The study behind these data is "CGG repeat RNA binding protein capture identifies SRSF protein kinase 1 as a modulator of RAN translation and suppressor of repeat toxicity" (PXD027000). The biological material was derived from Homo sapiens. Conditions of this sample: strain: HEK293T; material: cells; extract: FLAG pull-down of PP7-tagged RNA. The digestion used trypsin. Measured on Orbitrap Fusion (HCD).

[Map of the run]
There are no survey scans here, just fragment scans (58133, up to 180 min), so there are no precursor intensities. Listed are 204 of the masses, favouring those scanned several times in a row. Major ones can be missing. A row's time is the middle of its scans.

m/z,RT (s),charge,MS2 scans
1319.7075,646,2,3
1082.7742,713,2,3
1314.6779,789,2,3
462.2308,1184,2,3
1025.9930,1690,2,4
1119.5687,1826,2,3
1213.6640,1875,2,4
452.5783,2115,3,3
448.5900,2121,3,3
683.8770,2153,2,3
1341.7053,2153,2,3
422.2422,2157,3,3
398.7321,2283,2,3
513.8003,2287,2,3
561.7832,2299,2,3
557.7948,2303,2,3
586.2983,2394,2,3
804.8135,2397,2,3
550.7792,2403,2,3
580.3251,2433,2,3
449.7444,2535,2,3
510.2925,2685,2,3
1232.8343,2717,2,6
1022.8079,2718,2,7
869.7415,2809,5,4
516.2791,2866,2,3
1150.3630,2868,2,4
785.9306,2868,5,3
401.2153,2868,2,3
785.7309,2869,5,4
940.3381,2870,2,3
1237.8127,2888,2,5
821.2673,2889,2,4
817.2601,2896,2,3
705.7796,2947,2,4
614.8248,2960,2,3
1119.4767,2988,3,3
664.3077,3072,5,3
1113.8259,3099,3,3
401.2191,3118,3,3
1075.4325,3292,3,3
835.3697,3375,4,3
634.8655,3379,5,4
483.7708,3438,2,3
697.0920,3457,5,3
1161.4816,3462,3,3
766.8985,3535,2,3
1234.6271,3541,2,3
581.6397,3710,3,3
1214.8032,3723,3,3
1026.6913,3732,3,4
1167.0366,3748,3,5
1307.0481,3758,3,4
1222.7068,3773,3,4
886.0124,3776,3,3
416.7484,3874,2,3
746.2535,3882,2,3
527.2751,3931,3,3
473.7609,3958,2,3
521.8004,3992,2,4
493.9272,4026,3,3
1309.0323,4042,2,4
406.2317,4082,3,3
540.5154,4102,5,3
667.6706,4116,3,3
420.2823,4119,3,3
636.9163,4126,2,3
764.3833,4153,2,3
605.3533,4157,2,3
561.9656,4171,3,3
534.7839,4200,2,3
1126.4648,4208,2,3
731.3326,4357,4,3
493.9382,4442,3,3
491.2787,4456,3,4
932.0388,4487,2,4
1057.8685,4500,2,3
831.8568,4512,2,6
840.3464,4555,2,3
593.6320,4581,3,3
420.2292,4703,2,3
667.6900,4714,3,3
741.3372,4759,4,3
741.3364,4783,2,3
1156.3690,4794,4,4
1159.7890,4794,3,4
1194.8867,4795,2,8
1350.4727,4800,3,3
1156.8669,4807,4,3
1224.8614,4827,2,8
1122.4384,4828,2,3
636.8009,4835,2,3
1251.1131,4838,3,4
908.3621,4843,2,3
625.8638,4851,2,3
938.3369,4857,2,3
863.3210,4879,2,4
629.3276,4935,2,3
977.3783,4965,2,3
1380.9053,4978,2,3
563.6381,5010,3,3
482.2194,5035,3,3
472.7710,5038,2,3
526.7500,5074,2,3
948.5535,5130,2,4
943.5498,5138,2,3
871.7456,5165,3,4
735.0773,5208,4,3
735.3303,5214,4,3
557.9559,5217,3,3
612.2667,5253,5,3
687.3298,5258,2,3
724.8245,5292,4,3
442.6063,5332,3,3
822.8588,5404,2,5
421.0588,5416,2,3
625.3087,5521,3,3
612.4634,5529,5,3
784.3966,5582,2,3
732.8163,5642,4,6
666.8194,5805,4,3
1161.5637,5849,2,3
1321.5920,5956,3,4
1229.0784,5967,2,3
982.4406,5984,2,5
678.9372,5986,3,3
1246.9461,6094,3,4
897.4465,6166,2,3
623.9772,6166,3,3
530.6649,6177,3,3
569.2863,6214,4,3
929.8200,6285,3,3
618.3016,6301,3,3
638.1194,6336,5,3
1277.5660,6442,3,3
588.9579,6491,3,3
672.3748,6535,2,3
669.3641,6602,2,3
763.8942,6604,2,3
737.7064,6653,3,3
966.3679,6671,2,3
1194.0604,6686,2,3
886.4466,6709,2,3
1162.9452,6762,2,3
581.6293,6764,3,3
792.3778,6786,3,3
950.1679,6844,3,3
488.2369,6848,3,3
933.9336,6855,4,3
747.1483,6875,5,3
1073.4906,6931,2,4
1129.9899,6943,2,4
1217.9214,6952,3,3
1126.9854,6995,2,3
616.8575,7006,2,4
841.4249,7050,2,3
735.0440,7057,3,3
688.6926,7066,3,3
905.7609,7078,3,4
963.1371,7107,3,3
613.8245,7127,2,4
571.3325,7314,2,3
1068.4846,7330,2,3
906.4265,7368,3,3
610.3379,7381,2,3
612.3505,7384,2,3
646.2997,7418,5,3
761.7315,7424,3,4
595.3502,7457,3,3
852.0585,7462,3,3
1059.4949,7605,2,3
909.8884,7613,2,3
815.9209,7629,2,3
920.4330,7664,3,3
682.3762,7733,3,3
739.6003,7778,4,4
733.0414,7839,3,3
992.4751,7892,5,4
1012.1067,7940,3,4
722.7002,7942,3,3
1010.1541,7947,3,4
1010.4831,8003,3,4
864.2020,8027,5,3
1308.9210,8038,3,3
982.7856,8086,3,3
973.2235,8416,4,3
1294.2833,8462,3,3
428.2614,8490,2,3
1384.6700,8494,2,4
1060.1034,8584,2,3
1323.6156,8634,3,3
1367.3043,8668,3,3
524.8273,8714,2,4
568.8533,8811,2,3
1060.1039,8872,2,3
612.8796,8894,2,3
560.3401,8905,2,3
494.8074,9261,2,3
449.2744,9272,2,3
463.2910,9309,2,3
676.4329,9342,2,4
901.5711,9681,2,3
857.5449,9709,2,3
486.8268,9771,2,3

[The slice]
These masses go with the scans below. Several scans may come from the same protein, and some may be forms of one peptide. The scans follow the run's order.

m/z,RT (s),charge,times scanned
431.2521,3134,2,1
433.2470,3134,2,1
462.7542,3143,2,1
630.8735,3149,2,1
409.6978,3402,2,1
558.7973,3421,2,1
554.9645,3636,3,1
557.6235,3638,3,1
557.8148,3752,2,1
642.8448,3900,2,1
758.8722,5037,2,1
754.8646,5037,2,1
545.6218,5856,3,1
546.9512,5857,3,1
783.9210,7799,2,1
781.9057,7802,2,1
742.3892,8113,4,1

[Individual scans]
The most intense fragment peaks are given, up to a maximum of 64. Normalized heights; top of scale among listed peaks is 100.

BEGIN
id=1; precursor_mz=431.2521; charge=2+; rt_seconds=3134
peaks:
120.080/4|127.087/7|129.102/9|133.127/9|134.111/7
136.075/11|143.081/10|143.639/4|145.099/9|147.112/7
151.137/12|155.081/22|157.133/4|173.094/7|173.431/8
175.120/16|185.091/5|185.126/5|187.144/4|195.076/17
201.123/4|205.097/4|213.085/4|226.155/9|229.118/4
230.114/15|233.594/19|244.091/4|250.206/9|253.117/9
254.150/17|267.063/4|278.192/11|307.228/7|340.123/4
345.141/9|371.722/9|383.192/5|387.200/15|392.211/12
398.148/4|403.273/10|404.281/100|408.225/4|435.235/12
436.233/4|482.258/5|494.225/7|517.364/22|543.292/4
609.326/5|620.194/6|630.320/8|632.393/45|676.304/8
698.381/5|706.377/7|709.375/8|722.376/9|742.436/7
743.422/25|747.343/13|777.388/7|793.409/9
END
Fragment ions:
151.137 → y1 +K[Label:2H(4)]
250.206 → y2 +V
307.228 → y3 +G
404.281 → y4 +P
517.364 → y5 +L
632.393 → y6 +D
230.114 → b2 +TQ
345.141 → b3 +D
133.127 → y1-H2O
134.111 → y1-NH3
742.436 → y7-H2O
743.422 → y7-NH3
371.722 → y7-H2O++
213.085 → b2-NH3
254.150 → int(PGV)
383.192 → int(DLPG)
Best candidate: TQDLPGVK[Label:2H(4)] 0.99
From: Small ribosomal subunit protein uS12m (MRPS12, O15235)

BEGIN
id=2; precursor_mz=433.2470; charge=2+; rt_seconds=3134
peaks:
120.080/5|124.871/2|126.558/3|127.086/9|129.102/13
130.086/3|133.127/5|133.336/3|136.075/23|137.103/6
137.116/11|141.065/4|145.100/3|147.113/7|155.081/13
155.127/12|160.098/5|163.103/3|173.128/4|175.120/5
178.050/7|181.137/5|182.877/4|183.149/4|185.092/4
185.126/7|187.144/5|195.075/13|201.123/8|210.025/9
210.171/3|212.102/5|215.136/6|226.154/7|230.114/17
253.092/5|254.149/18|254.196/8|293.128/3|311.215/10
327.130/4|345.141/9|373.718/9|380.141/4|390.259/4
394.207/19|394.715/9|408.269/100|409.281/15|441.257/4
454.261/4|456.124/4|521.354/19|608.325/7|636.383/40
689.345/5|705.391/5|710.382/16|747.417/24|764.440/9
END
Against scan 1, the neutral mass is about 3.99 Da heavier. The peaks in common include scan 1's b2 and b3. Shifted by that mass: scan 1's y1 to 155.127, y2 to 254.196, y3 to 311.215, y4 to 408.269, y5 to 521.354.
Fragment ions:
155.127 → y1 +K[Label:13C(6)15N(2)]
254.196 → y2 +V
311.215 → y3 +G
408.269 → y4 +P
521.354 → y5 +L
636.383 → y6 +D
764.440 → y7 +Q
230.114 → b2 +TQ
345.141 → b3 +D
137.116 → y1-H2O
390.259 → y4-H2O
747.417 → y7-NH3
373.718 → y7-H2O++
212.102 → b2-H2O
327.130 → b3-H2O
127.086 → int(PG-CO)
155.081 → int(PG)
254.149 → int(PGV)
Best candidate: TQDLPGVK[Label:13C(6)15N(2)] 0.99
From: Small ribosomal subunit protein uS12m (MRPS12, O15235)

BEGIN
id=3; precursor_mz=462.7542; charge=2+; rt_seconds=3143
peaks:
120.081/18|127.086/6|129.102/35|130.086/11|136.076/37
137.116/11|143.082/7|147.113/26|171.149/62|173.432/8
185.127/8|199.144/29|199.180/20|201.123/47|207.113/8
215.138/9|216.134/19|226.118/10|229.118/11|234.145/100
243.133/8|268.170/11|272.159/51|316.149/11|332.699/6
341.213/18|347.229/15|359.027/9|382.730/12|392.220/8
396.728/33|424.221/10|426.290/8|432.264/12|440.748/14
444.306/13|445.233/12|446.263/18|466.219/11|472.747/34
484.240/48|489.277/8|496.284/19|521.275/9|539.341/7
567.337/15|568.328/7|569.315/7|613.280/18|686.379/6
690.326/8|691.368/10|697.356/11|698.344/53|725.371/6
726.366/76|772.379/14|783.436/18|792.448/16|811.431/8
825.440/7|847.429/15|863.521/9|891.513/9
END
Fragment ions:
185.127 → y1 +R[Label:13C(6)15N(4)]
272.159 → y2 +S
484.240 → y4 +PD
613.280 → y5 +E
726.366 → y6 +L
825.440 → y7 +V
199.144 → b2 +VV
171.149 → a2
Best candidate: VVLEPDSR[Label:13C(6)15N(4)] 0.99
From: RNA-binding protein 27 (RBM27, Q9P2N5)

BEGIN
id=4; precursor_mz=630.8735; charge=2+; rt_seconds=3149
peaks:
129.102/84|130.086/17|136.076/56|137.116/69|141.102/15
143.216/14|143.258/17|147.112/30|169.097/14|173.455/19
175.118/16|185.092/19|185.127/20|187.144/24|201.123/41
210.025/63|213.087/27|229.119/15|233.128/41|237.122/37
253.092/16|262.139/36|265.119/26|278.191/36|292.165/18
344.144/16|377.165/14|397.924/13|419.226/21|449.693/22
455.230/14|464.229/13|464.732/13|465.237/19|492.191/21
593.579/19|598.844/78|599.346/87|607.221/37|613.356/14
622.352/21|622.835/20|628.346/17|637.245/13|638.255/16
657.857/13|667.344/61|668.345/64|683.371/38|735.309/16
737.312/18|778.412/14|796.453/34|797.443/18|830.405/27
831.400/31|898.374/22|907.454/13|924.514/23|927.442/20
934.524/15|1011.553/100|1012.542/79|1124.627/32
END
Fragment ions:
185.127 → y1 +R[Label:13C(6)15N(4)]
683.371 → y6
796.453 → y7 +L
924.514 → y8 +Q
1011.553 → y9 +S
1124.627 → y10 +L
Best candidate: K[Label:13C(6)15N(2)]LSQLQVEAAR[Label:13C(6)15N(4)] 0.90
From: RNA-binding protein 27 (RBM27, Q9P2N5)

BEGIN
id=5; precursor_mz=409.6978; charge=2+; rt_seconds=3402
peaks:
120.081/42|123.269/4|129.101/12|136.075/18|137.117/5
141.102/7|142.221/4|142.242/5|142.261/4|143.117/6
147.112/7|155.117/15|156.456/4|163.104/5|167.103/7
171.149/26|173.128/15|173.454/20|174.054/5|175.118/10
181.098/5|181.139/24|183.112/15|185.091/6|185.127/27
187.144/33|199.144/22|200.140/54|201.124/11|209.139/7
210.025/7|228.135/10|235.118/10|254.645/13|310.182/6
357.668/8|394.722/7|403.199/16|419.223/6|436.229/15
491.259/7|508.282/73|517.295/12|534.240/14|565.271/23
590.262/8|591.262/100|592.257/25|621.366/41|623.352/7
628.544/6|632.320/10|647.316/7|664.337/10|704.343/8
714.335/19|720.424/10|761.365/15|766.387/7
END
Fragment ions:
185.127 → y1 +R[Label:13C(6)15N(4)]
403.199 → y3 +SM
534.240 → y4 +M
591.262 → y5 +G
704.343 → y6 +L
228.135 → b2 +NL
200.140 → a2
Best candidate: NLGMSMR[Label:13C(6)15N(4)] 0.99
From: Zinc finger matrin-type protein 2 (ZMAT2, Q96NC0)

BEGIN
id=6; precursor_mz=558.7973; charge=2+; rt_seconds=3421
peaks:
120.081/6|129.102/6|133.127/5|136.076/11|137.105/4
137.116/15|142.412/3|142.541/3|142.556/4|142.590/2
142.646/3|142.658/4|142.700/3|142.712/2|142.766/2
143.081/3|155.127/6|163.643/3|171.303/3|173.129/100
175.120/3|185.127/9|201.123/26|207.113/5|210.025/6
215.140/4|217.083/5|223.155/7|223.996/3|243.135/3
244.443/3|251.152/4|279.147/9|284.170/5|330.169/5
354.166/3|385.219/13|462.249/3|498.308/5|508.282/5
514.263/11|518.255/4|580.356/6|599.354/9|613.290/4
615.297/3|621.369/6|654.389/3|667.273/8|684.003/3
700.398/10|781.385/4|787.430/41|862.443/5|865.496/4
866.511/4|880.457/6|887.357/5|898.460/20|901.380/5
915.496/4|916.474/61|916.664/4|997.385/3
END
Fragment ions:
155.127 → y1 +K[Label:13C(6)15N(2)]
284.170 → y2 +E
385.219 → y3 +T
498.308 → y4 +L
599.354 → y5 +T
700.398 → y6 +T
787.430 → y7 +S
916.474 → y8 +E
201.123 → b2 +SL
330.169 → b3 +E
518.255 → b5 +ST
137.116 → y1-H2O
898.460 → y8-H2O
173.129 → a2
215.140 → int(TL)
217.083 → int(ES)
243.135 → int(LE)
Best candidate: SLESTTLTEK[Label:13C(6)15N(2)] 0.99
From: Cysteine and glycine-rich protein 2 (CSRP2, Q16527)

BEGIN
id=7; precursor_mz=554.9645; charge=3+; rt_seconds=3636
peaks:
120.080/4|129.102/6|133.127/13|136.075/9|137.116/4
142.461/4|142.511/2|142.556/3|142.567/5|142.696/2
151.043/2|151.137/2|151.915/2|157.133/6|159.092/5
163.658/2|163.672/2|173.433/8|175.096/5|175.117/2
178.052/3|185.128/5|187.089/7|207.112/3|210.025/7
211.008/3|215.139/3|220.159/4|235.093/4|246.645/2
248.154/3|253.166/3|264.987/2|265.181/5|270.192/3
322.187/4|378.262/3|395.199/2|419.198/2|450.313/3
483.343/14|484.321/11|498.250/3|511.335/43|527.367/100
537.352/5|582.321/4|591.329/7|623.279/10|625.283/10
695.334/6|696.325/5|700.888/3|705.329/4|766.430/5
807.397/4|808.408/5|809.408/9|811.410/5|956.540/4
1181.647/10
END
Fragment ions:
151.137 → y1 +K[Label:2H(4)]
265.181 → y2 +N
378.262 → y3 +L
956.540 → y9
1181.647 → y11 +PQ
591.329 → y11++
766.430 → y14++ +MSK[Label:2H(4)]
808.408 → b7
133.127 → y1-H2O
248.154 → y2-NH3
582.321 → y11-H2O++
235.093 → a2
136.075 → imm. Y
Best candidate: MMSK[Label:2H(4)]PQTSGAYVLNK[Label:2H(4)] 0.85
From: RNA-binding protein 27 (RBM27, Q9P2N5)

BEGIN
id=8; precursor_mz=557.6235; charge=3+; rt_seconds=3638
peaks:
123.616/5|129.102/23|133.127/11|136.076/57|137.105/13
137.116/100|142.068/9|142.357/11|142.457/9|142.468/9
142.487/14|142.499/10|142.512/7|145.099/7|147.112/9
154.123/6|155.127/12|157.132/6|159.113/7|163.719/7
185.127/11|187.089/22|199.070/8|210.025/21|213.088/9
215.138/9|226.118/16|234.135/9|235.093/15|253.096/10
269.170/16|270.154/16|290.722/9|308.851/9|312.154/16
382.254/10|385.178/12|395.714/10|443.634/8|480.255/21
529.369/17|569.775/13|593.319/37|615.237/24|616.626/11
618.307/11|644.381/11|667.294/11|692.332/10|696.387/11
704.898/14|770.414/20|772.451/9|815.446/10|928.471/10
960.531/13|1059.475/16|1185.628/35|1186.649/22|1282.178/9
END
Fragment ions:
155.127 → y1 +K[Label:13C(6)15N(2)]
269.170 → y2 +N
382.254 → y3 +L
644.381 → y5 +YV
772.451 → y7 +GA
960.531 → y9 +TS
1185.628 → y11 +PQ
593.319 → y11++
704.898 → y13++ +SK[Label:13C(6)15N(2)]
770.414 → y14++ +M
137.116 → y1-H2O
696.387 → y13-NH3++
235.093 → a2
136.076 → imm. Y
Best candidate: MMSK[Label:13C(6)15N(2)]PQTSGAYVLNK[Label:13C(6)15N(2)] 0.99
From: RNA-binding protein 27 (RBM27, Q9P2N5)

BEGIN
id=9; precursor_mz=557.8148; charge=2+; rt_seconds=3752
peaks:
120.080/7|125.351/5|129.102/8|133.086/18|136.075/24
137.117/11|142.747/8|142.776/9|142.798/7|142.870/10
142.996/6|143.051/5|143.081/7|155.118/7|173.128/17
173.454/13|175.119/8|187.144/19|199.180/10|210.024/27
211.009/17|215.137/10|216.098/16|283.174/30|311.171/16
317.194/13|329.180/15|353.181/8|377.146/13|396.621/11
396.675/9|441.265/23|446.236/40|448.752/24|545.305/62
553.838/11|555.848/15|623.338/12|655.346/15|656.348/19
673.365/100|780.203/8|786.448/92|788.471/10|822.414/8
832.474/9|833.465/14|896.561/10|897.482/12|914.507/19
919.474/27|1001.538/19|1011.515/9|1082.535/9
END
Fragment ions:
175.119 → y1 +R
317.194 → y3 +AA
446.236 → y4 +E
545.305 → y5 +V
673.365 → y6 +Q
786.448 → y7 +L
914.507 → y8 +Q
1001.538 → y9 +S
329.180 → b3 +LSQ
655.346 → y6-H2O
897.482 → y8-NH3
448.752 → y8-H2O++
311.171 → b3-H2O
173.128 → a2
143.081 → int(AA)
216.098 → int(SQ)
Best candidate: LSQLQVEAAR 0.99
From: RNA-binding protein 27 (RBM27, Q9P2N5)

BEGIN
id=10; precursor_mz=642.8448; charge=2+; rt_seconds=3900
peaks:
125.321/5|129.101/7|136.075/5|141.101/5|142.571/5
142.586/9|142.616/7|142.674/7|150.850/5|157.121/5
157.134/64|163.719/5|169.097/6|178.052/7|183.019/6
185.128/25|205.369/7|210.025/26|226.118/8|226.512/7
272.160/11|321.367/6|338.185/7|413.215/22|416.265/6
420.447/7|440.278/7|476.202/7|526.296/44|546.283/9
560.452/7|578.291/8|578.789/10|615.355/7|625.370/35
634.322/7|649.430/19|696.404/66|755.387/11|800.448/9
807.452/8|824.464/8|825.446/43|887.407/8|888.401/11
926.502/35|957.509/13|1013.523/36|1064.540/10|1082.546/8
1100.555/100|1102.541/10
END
Fragment ions:
413.215 → y3 +NNR[Label:13C(6)15N(4)]
526.296 → y4 +L
625.370 → y5 +V
696.404 → y6 +A
825.446 → y7 +E
926.502 → y8 +T
1013.523 → y9 +S
185.128 → b2 +AI
272.160 → b3 +S
1100.555 → b11
1082.546 → b11-H2O
157.134 → a2
634.322 → prec-NH3++
Best candidate: AISSTEAVLNNR[Label:13C(6)15N(4)] 0.99
From: RNA-binding protein 27 (RBM27, Q9P2N5) (or a close relative)

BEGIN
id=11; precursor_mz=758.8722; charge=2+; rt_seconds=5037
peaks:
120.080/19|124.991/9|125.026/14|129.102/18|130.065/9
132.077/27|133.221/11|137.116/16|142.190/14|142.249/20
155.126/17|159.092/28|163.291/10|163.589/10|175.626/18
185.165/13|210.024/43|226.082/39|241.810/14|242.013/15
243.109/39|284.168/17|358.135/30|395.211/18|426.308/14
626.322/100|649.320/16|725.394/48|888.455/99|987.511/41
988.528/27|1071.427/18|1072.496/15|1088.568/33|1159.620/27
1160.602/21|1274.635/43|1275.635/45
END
Fragment ions:
155.126 → y1 +K[Label:13C(6)15N(2)]
284.168 → y2 +E
626.322 → y6
725.394 → y7 +V
888.455 → y8 +Y
987.511 → y9 +V
1088.568 → y10 +T
1159.620 → y11 +A
1274.635 → y12 +D
243.109 → b2 +NQ
358.135 → b3 +D
137.116 → y1-H2O
226.082 → b2-NH3
1275.635 → y12 13C
Best candidate: NQDATVYVGGLDEK[Label:13C(6)15N(2)] 0.99
From: Splicing factor 3B subunit 4 (SF3B4, Q15427)

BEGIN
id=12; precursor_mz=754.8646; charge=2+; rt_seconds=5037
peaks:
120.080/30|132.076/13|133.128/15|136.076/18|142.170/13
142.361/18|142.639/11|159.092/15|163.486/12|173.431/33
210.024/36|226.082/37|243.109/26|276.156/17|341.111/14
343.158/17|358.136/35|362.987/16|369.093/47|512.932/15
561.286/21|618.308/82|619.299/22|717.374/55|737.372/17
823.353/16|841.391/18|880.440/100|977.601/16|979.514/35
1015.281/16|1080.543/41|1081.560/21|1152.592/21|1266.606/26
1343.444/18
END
Relative to scan 11, this peptide measures about 8.02 Da lighter. Recurring here: that scan's b2 and b3. Moved by the same mass: that scan's y2 to 276.156, y6 to 618.308, y7 to 717.374, y8 to 880.440, y9 to 979.514.
Fragment ions:
276.156 → y2 +EK
561.286 → y5 +GLD
618.308 → y6 +G
717.374 → y7 +V
880.440 → y8 +Y
979.514 → y9 +V
1080.543 → y10 +T
1266.606 → y12 +DA
243.109 → b2 +NQ
358.136 → b3 +D
226.082 → b2-NH3
341.111 → b3-NH3
343.158 → int(GGLD)
136.076 → imm. Y
Best candidate: NQDATVYVGGLDEK 0.99
From: Splicing factor 3B subunit 4 (SF3B4, Q15427)

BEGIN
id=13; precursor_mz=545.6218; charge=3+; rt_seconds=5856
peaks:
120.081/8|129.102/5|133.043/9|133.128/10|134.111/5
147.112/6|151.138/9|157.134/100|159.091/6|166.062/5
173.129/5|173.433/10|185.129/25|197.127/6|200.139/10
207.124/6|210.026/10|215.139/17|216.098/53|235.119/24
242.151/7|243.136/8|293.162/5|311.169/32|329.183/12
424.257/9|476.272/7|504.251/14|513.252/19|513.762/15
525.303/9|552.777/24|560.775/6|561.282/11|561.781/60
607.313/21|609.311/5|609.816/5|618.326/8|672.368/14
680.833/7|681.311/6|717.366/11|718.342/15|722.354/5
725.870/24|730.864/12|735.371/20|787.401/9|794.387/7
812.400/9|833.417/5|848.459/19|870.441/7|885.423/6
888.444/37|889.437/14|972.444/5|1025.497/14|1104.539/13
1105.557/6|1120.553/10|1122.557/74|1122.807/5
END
Fragment ions:
151.138 → y1 +K[Label:2H(4)]
311.169 → y2 +C[Carbamidomethyl]
424.257 → y3 +L
525.303 → y4 +T
672.368 → y5 +F
787.401 → y6 +D
888.444 → y7 +T
1025.497 → y8 +H
513.252 → y8++
1122.557 → y9 +P
561.781 → y9++
618.326 → y10++ +L
725.870 → y12++ +TN
185.129 → b2 +AL
848.459 → b8
133.128 → y1-H2O
134.111 → y1-NH3
870.441 → y7-H2O
504.251 → y8-H2O++
1104.539 → y9-H2O
552.777 → y9-H2O++
609.311 → y10-H2O++
609.816 → y10-NH3++
717.366 → y12-NH3++
157.134 → a2
197.127 → int(LT-H2O)
207.124 → int(PH-CO)
215.139 → int(LT)
216.098 → int(TN)
235.119 → int(PH)
329.183 → int(LTN)
120.081 → imm. F
133.043 → imm. C(cam)
Best candidate: ALTNLPHTDFTLC[Carbamidomethyl]K[Label:2H(4)] 0.99
From: Eukaryotic translation initiation factor 3 subunit K (EIF3K, Q9UBQ5)

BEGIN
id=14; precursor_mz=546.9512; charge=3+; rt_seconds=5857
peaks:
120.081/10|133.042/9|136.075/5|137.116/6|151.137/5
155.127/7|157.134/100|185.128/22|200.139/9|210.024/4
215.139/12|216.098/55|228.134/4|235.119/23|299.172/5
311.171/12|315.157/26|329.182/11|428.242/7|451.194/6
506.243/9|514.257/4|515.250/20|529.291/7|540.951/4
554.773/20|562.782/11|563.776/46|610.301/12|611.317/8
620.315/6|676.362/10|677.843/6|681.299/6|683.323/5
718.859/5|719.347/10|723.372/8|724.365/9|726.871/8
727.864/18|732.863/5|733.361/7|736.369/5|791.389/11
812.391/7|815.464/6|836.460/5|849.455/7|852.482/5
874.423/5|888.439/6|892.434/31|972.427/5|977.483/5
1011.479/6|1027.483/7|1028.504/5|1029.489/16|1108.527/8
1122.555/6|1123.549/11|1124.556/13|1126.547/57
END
Compared with scan 13, this peptide measures about 3.99 Da heavier. The peaks in common include that scan's b2. Shifted by that mass: scan 13's y1 to 155.127, y2 to 315.157, y3 to 428.242, y4 to 529.291, y5 to 676.362.
Fragment ions:
155.127 → y1 +K[Label:13C(6)15N(2)]
315.157 → y2 +C[Carbamidomethyl]
428.242 → y3 +L
529.291 → y4 +T
676.362 → y5 +F
791.389 → y6 +D
892.434 → y7 +T
1029.489 → y8 +H
515.250 → y8++
1126.547 → y9 +P
563.776 → y9++
620.315 → y10++ +L
727.864 → y12++ +TN
185.128 → b2 +AL
137.116 → y1-H2O
874.423 → y7-H2O
1011.479 → y8-H2O
506.243 → y8-H2O++
1108.527 → y9-H2O
554.773 → y9-H2O++
611.317 → y10-H2O++
718.859 → y12-H2O++
719.347 → y12-NH3++
157.134 → a2
540.951 → prec-H2O+++
200.139 → int(NL-CO)
215.139 → int(LT)
216.098 → int(TN)
228.134 → int(NL)
235.119 → int(PH)
311.171 → int(LTN-H2O)
329.182 → int(LTN)
451.194 → int(PHTD)
120.081 → imm. F
133.042 → imm. C(cam)
Best candidate: ALTNLPHTDFTLC[Carbamidomethyl]K[Label:13C(6)15N(2)] 0.99
From: Eukaryotic translation initiation factor 3 subunit K (EIF3K, Q9UBQ5)

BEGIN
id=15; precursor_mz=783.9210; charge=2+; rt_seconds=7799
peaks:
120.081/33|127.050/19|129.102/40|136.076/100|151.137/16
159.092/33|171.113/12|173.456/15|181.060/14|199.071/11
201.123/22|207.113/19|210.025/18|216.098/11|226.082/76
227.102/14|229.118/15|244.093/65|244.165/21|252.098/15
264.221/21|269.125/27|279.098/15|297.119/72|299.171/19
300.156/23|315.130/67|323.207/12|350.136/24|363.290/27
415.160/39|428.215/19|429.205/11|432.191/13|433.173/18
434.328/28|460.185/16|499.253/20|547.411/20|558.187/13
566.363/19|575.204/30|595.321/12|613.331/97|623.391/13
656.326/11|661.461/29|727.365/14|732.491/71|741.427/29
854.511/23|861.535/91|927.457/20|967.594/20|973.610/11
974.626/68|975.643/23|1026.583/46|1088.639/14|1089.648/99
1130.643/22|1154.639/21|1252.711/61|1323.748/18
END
Fragment ions:
151.137 → y1 +K[Label:2H(4)]
264.221 → y2 +L
363.290 → y3 +V
434.328 → y4 +A
547.411 → y5 +L
661.461 → y6 +N
732.491 → y7 +A
861.535 → y8 +E
974.626 → y9 +L
1089.648 → y10 +D
1252.711 → y11 +Y
1323.748 → y12 +A
244.093 → b2 +EN
315.130 → b3 +A
226.082 → b2-H2O
297.119 → b3-H2O
460.185 → b4-H2O
575.204 → b5-H2O
216.098 → a2
171.113 → int(AV)
201.123 → int(DL-CO)
229.118 → int(DL)
279.098 → int(YD)
299.171 → int(ANL)
350.136 → int(AYD)
428.215 → int(LEAN)
136.076 → imm. Y
Best candidate: ENAYDLEANLAVLK[Label:2H(4)] 0.99
From: Eukaryotic translation initiation factor 3 subunit K (EIF3K, Q9UBQ5)

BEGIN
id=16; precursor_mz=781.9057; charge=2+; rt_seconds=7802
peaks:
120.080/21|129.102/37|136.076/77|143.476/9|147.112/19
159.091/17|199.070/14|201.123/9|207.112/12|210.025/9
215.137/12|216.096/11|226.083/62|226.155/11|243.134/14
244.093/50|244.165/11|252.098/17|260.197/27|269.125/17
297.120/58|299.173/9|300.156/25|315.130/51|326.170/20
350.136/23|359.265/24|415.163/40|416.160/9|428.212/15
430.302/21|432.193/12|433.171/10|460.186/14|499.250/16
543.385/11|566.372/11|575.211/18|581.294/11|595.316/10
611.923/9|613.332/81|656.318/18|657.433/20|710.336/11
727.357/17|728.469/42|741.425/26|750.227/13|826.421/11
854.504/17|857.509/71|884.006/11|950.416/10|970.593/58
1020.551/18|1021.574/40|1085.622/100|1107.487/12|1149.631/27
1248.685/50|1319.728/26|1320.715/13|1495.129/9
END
Compared with scan 15, the neutral mass is about 4.03 Da lighter. Shared peaks include that scan's b2 and b3. Shifted by that mass: scan 15's y1 to 147.112, y2 to 260.197, y3 to 359.265, y4 to 430.302, y5 to 543.385.
Fragment ions:
147.112 → y1 +K
260.197 → y2 +L
359.265 → y3 +V
430.302 → y4 +A
543.385 → y5 +L
657.433 → y6 +N
728.469 → y7 +A
857.509 → y8 +E
970.593 → y9 +L
1085.622 → y10 +D
1248.685 → y11 +Y
1319.728 → y12 +A
244.093 → b2 +EN
315.130 → b3 +A
129.102 → y1-H2O
226.083 → b2-H2O
297.120 → b3-H2O
460.186 → b4-H2O
575.211 → b5-H2O
216.096 → a2
215.137 → int(LE-CO)
243.134 → int(LE)
299.173 → int(ANL)
350.136 → int(AYD)
428.212 → int(LEAN)
136.076 → imm. Y
Best candidate: ENAYDLEANLAVLK 0.99
From: Eukaryotic translation initiation factor 3 subunit K (EIF3K, Q9UBQ5)

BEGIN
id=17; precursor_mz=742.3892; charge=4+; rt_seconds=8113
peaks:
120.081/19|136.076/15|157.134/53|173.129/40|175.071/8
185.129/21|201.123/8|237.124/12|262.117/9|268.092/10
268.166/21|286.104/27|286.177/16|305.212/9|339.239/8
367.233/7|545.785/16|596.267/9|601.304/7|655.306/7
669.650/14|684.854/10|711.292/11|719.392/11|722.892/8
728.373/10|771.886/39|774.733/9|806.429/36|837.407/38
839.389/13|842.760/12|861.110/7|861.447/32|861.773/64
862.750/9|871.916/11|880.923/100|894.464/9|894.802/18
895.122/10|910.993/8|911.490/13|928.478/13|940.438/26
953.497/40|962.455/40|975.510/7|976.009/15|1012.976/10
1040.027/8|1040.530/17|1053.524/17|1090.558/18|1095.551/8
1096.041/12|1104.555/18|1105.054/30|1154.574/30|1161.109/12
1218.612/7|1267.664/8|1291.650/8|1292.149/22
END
Fragment ions:
305.212 → y3 +GPK[Label:2H(4)]
719.392 → y7
806.429 → y8 +S
953.497 → y9 +F
1090.558 → y10 +H
545.785 → y10++
1218.612 → y11 +Q
722.892 → y13++ +LL
910.993 → y16++ +K[Label:2H(4)]ED
975.510 → y17++ +E
1040.027 → y18++ +E
1104.555 → y19++ +E
1161.109 → y20++ +I
1291.650 → y23++ +GGF
861.447 → y23+++
894.464 → y24+++ +V
185.129 → b2 +AL
286.177 → b3 +T
601.304 → y11-NH3++
771.886 → y14-NH3++
1095.551 → y19-H2O++
1096.041 → y19-NH3++
268.166 → b3-H2O
367.233 → b4-H2O
157.134 → a2
262.117 → int(GGF)
120.081 → imm. F
894.802 → y24+++ 13C
911.490 → y16++ 13C
976.009 → y17++ 13C
1040.530 → y18++ 13C
1105.054 → y19++ 13C
1292.149 → y23++ 13C
Best candidate: ALTVGGFIEEEK[Label:2H(4)]EDLLQHFSTANQGPK[Label:2H(4)] 0.99
From: RNA-binding protein 27 (RBM27, Q9P2N5)

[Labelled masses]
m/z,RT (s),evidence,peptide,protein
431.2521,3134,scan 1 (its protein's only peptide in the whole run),TQDLPGVK[Label:2H(4)],MRPS12 (rests on one peptide)
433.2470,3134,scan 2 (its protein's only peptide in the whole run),TQDLPGVK[Label:13C(6)15N(2)],MRPS12 (rests on one peptide)
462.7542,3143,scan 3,VVLEPDSR[Label:13C(6)15N(4)],RBM27
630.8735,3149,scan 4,K[Label:13C(6)15N(2)]LSQLQVEAAR[Label:13C(6)15N(4)],RBM27
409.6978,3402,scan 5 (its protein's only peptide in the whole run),NLGMSMR[Label:13C(6)15N(4)],ZMAT2 (rests on one peptide)
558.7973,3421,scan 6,SLESTTLTEK[Label:13C(6)15N(2)],CSRP2
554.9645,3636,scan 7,MMSK[Label:2H(4)]PQTSGAYVLNK[Label:2H(4)],RBM27
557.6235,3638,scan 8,MMSK[Label:13C(6)15N(2)]PQTSGAYVLNK[Label:13C(6)15N(2)],RBM27
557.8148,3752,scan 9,LSQLQVEAAR,RBM27
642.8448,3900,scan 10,AISSTEAVLNNR[Label:13C(6)15N(4)],RBM27 (or a close relative)
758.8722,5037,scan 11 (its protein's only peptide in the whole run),NQDATVYVGGLDEK[Label:13C(6)15N(2)],SF3B4 (rests on one peptide)
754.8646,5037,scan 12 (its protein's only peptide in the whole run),NQDATVYVGGLDEK,SF3B4 (rests on one peptide)
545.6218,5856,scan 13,ALTNLPHTDFTLC[Carbamidomethyl]K[Label:2H(4)],EIF3K
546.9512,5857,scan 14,ALTNLPHTDFTLC[Carbamidomethyl]K[Label:13C(6)15N(2)],EIF3K
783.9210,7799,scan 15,ENAYDLEANLAVLK[Label:2H(4)],EIF3K
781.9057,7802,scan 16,ENAYDLEANLAVLK,EIF3K
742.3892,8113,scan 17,ALTVGGFIEEEK[Label:2H(4)]EDLLQHFSTANQGPK[Label:2H(4)],RBM27

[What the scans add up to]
- Scans 3, 4, 7, 8, 9, 10 and 17: 6 peptides of RNA-binding protein 27 (RBM27, Q9P2N5). These scans cover residues 554-561, 654-665, 731-745, 925-935 and 977-1003 of its 1060 residues. 1 of the peptides could also come from a close relative.
- Scans 13, 14, 15 and 16: 2 peptides of Eukaryotic translation initiation factor 3 subunit K (EIF3K, Q9UBQ5). These scans cover residues 39-52 and 73-86 of its 218 residues.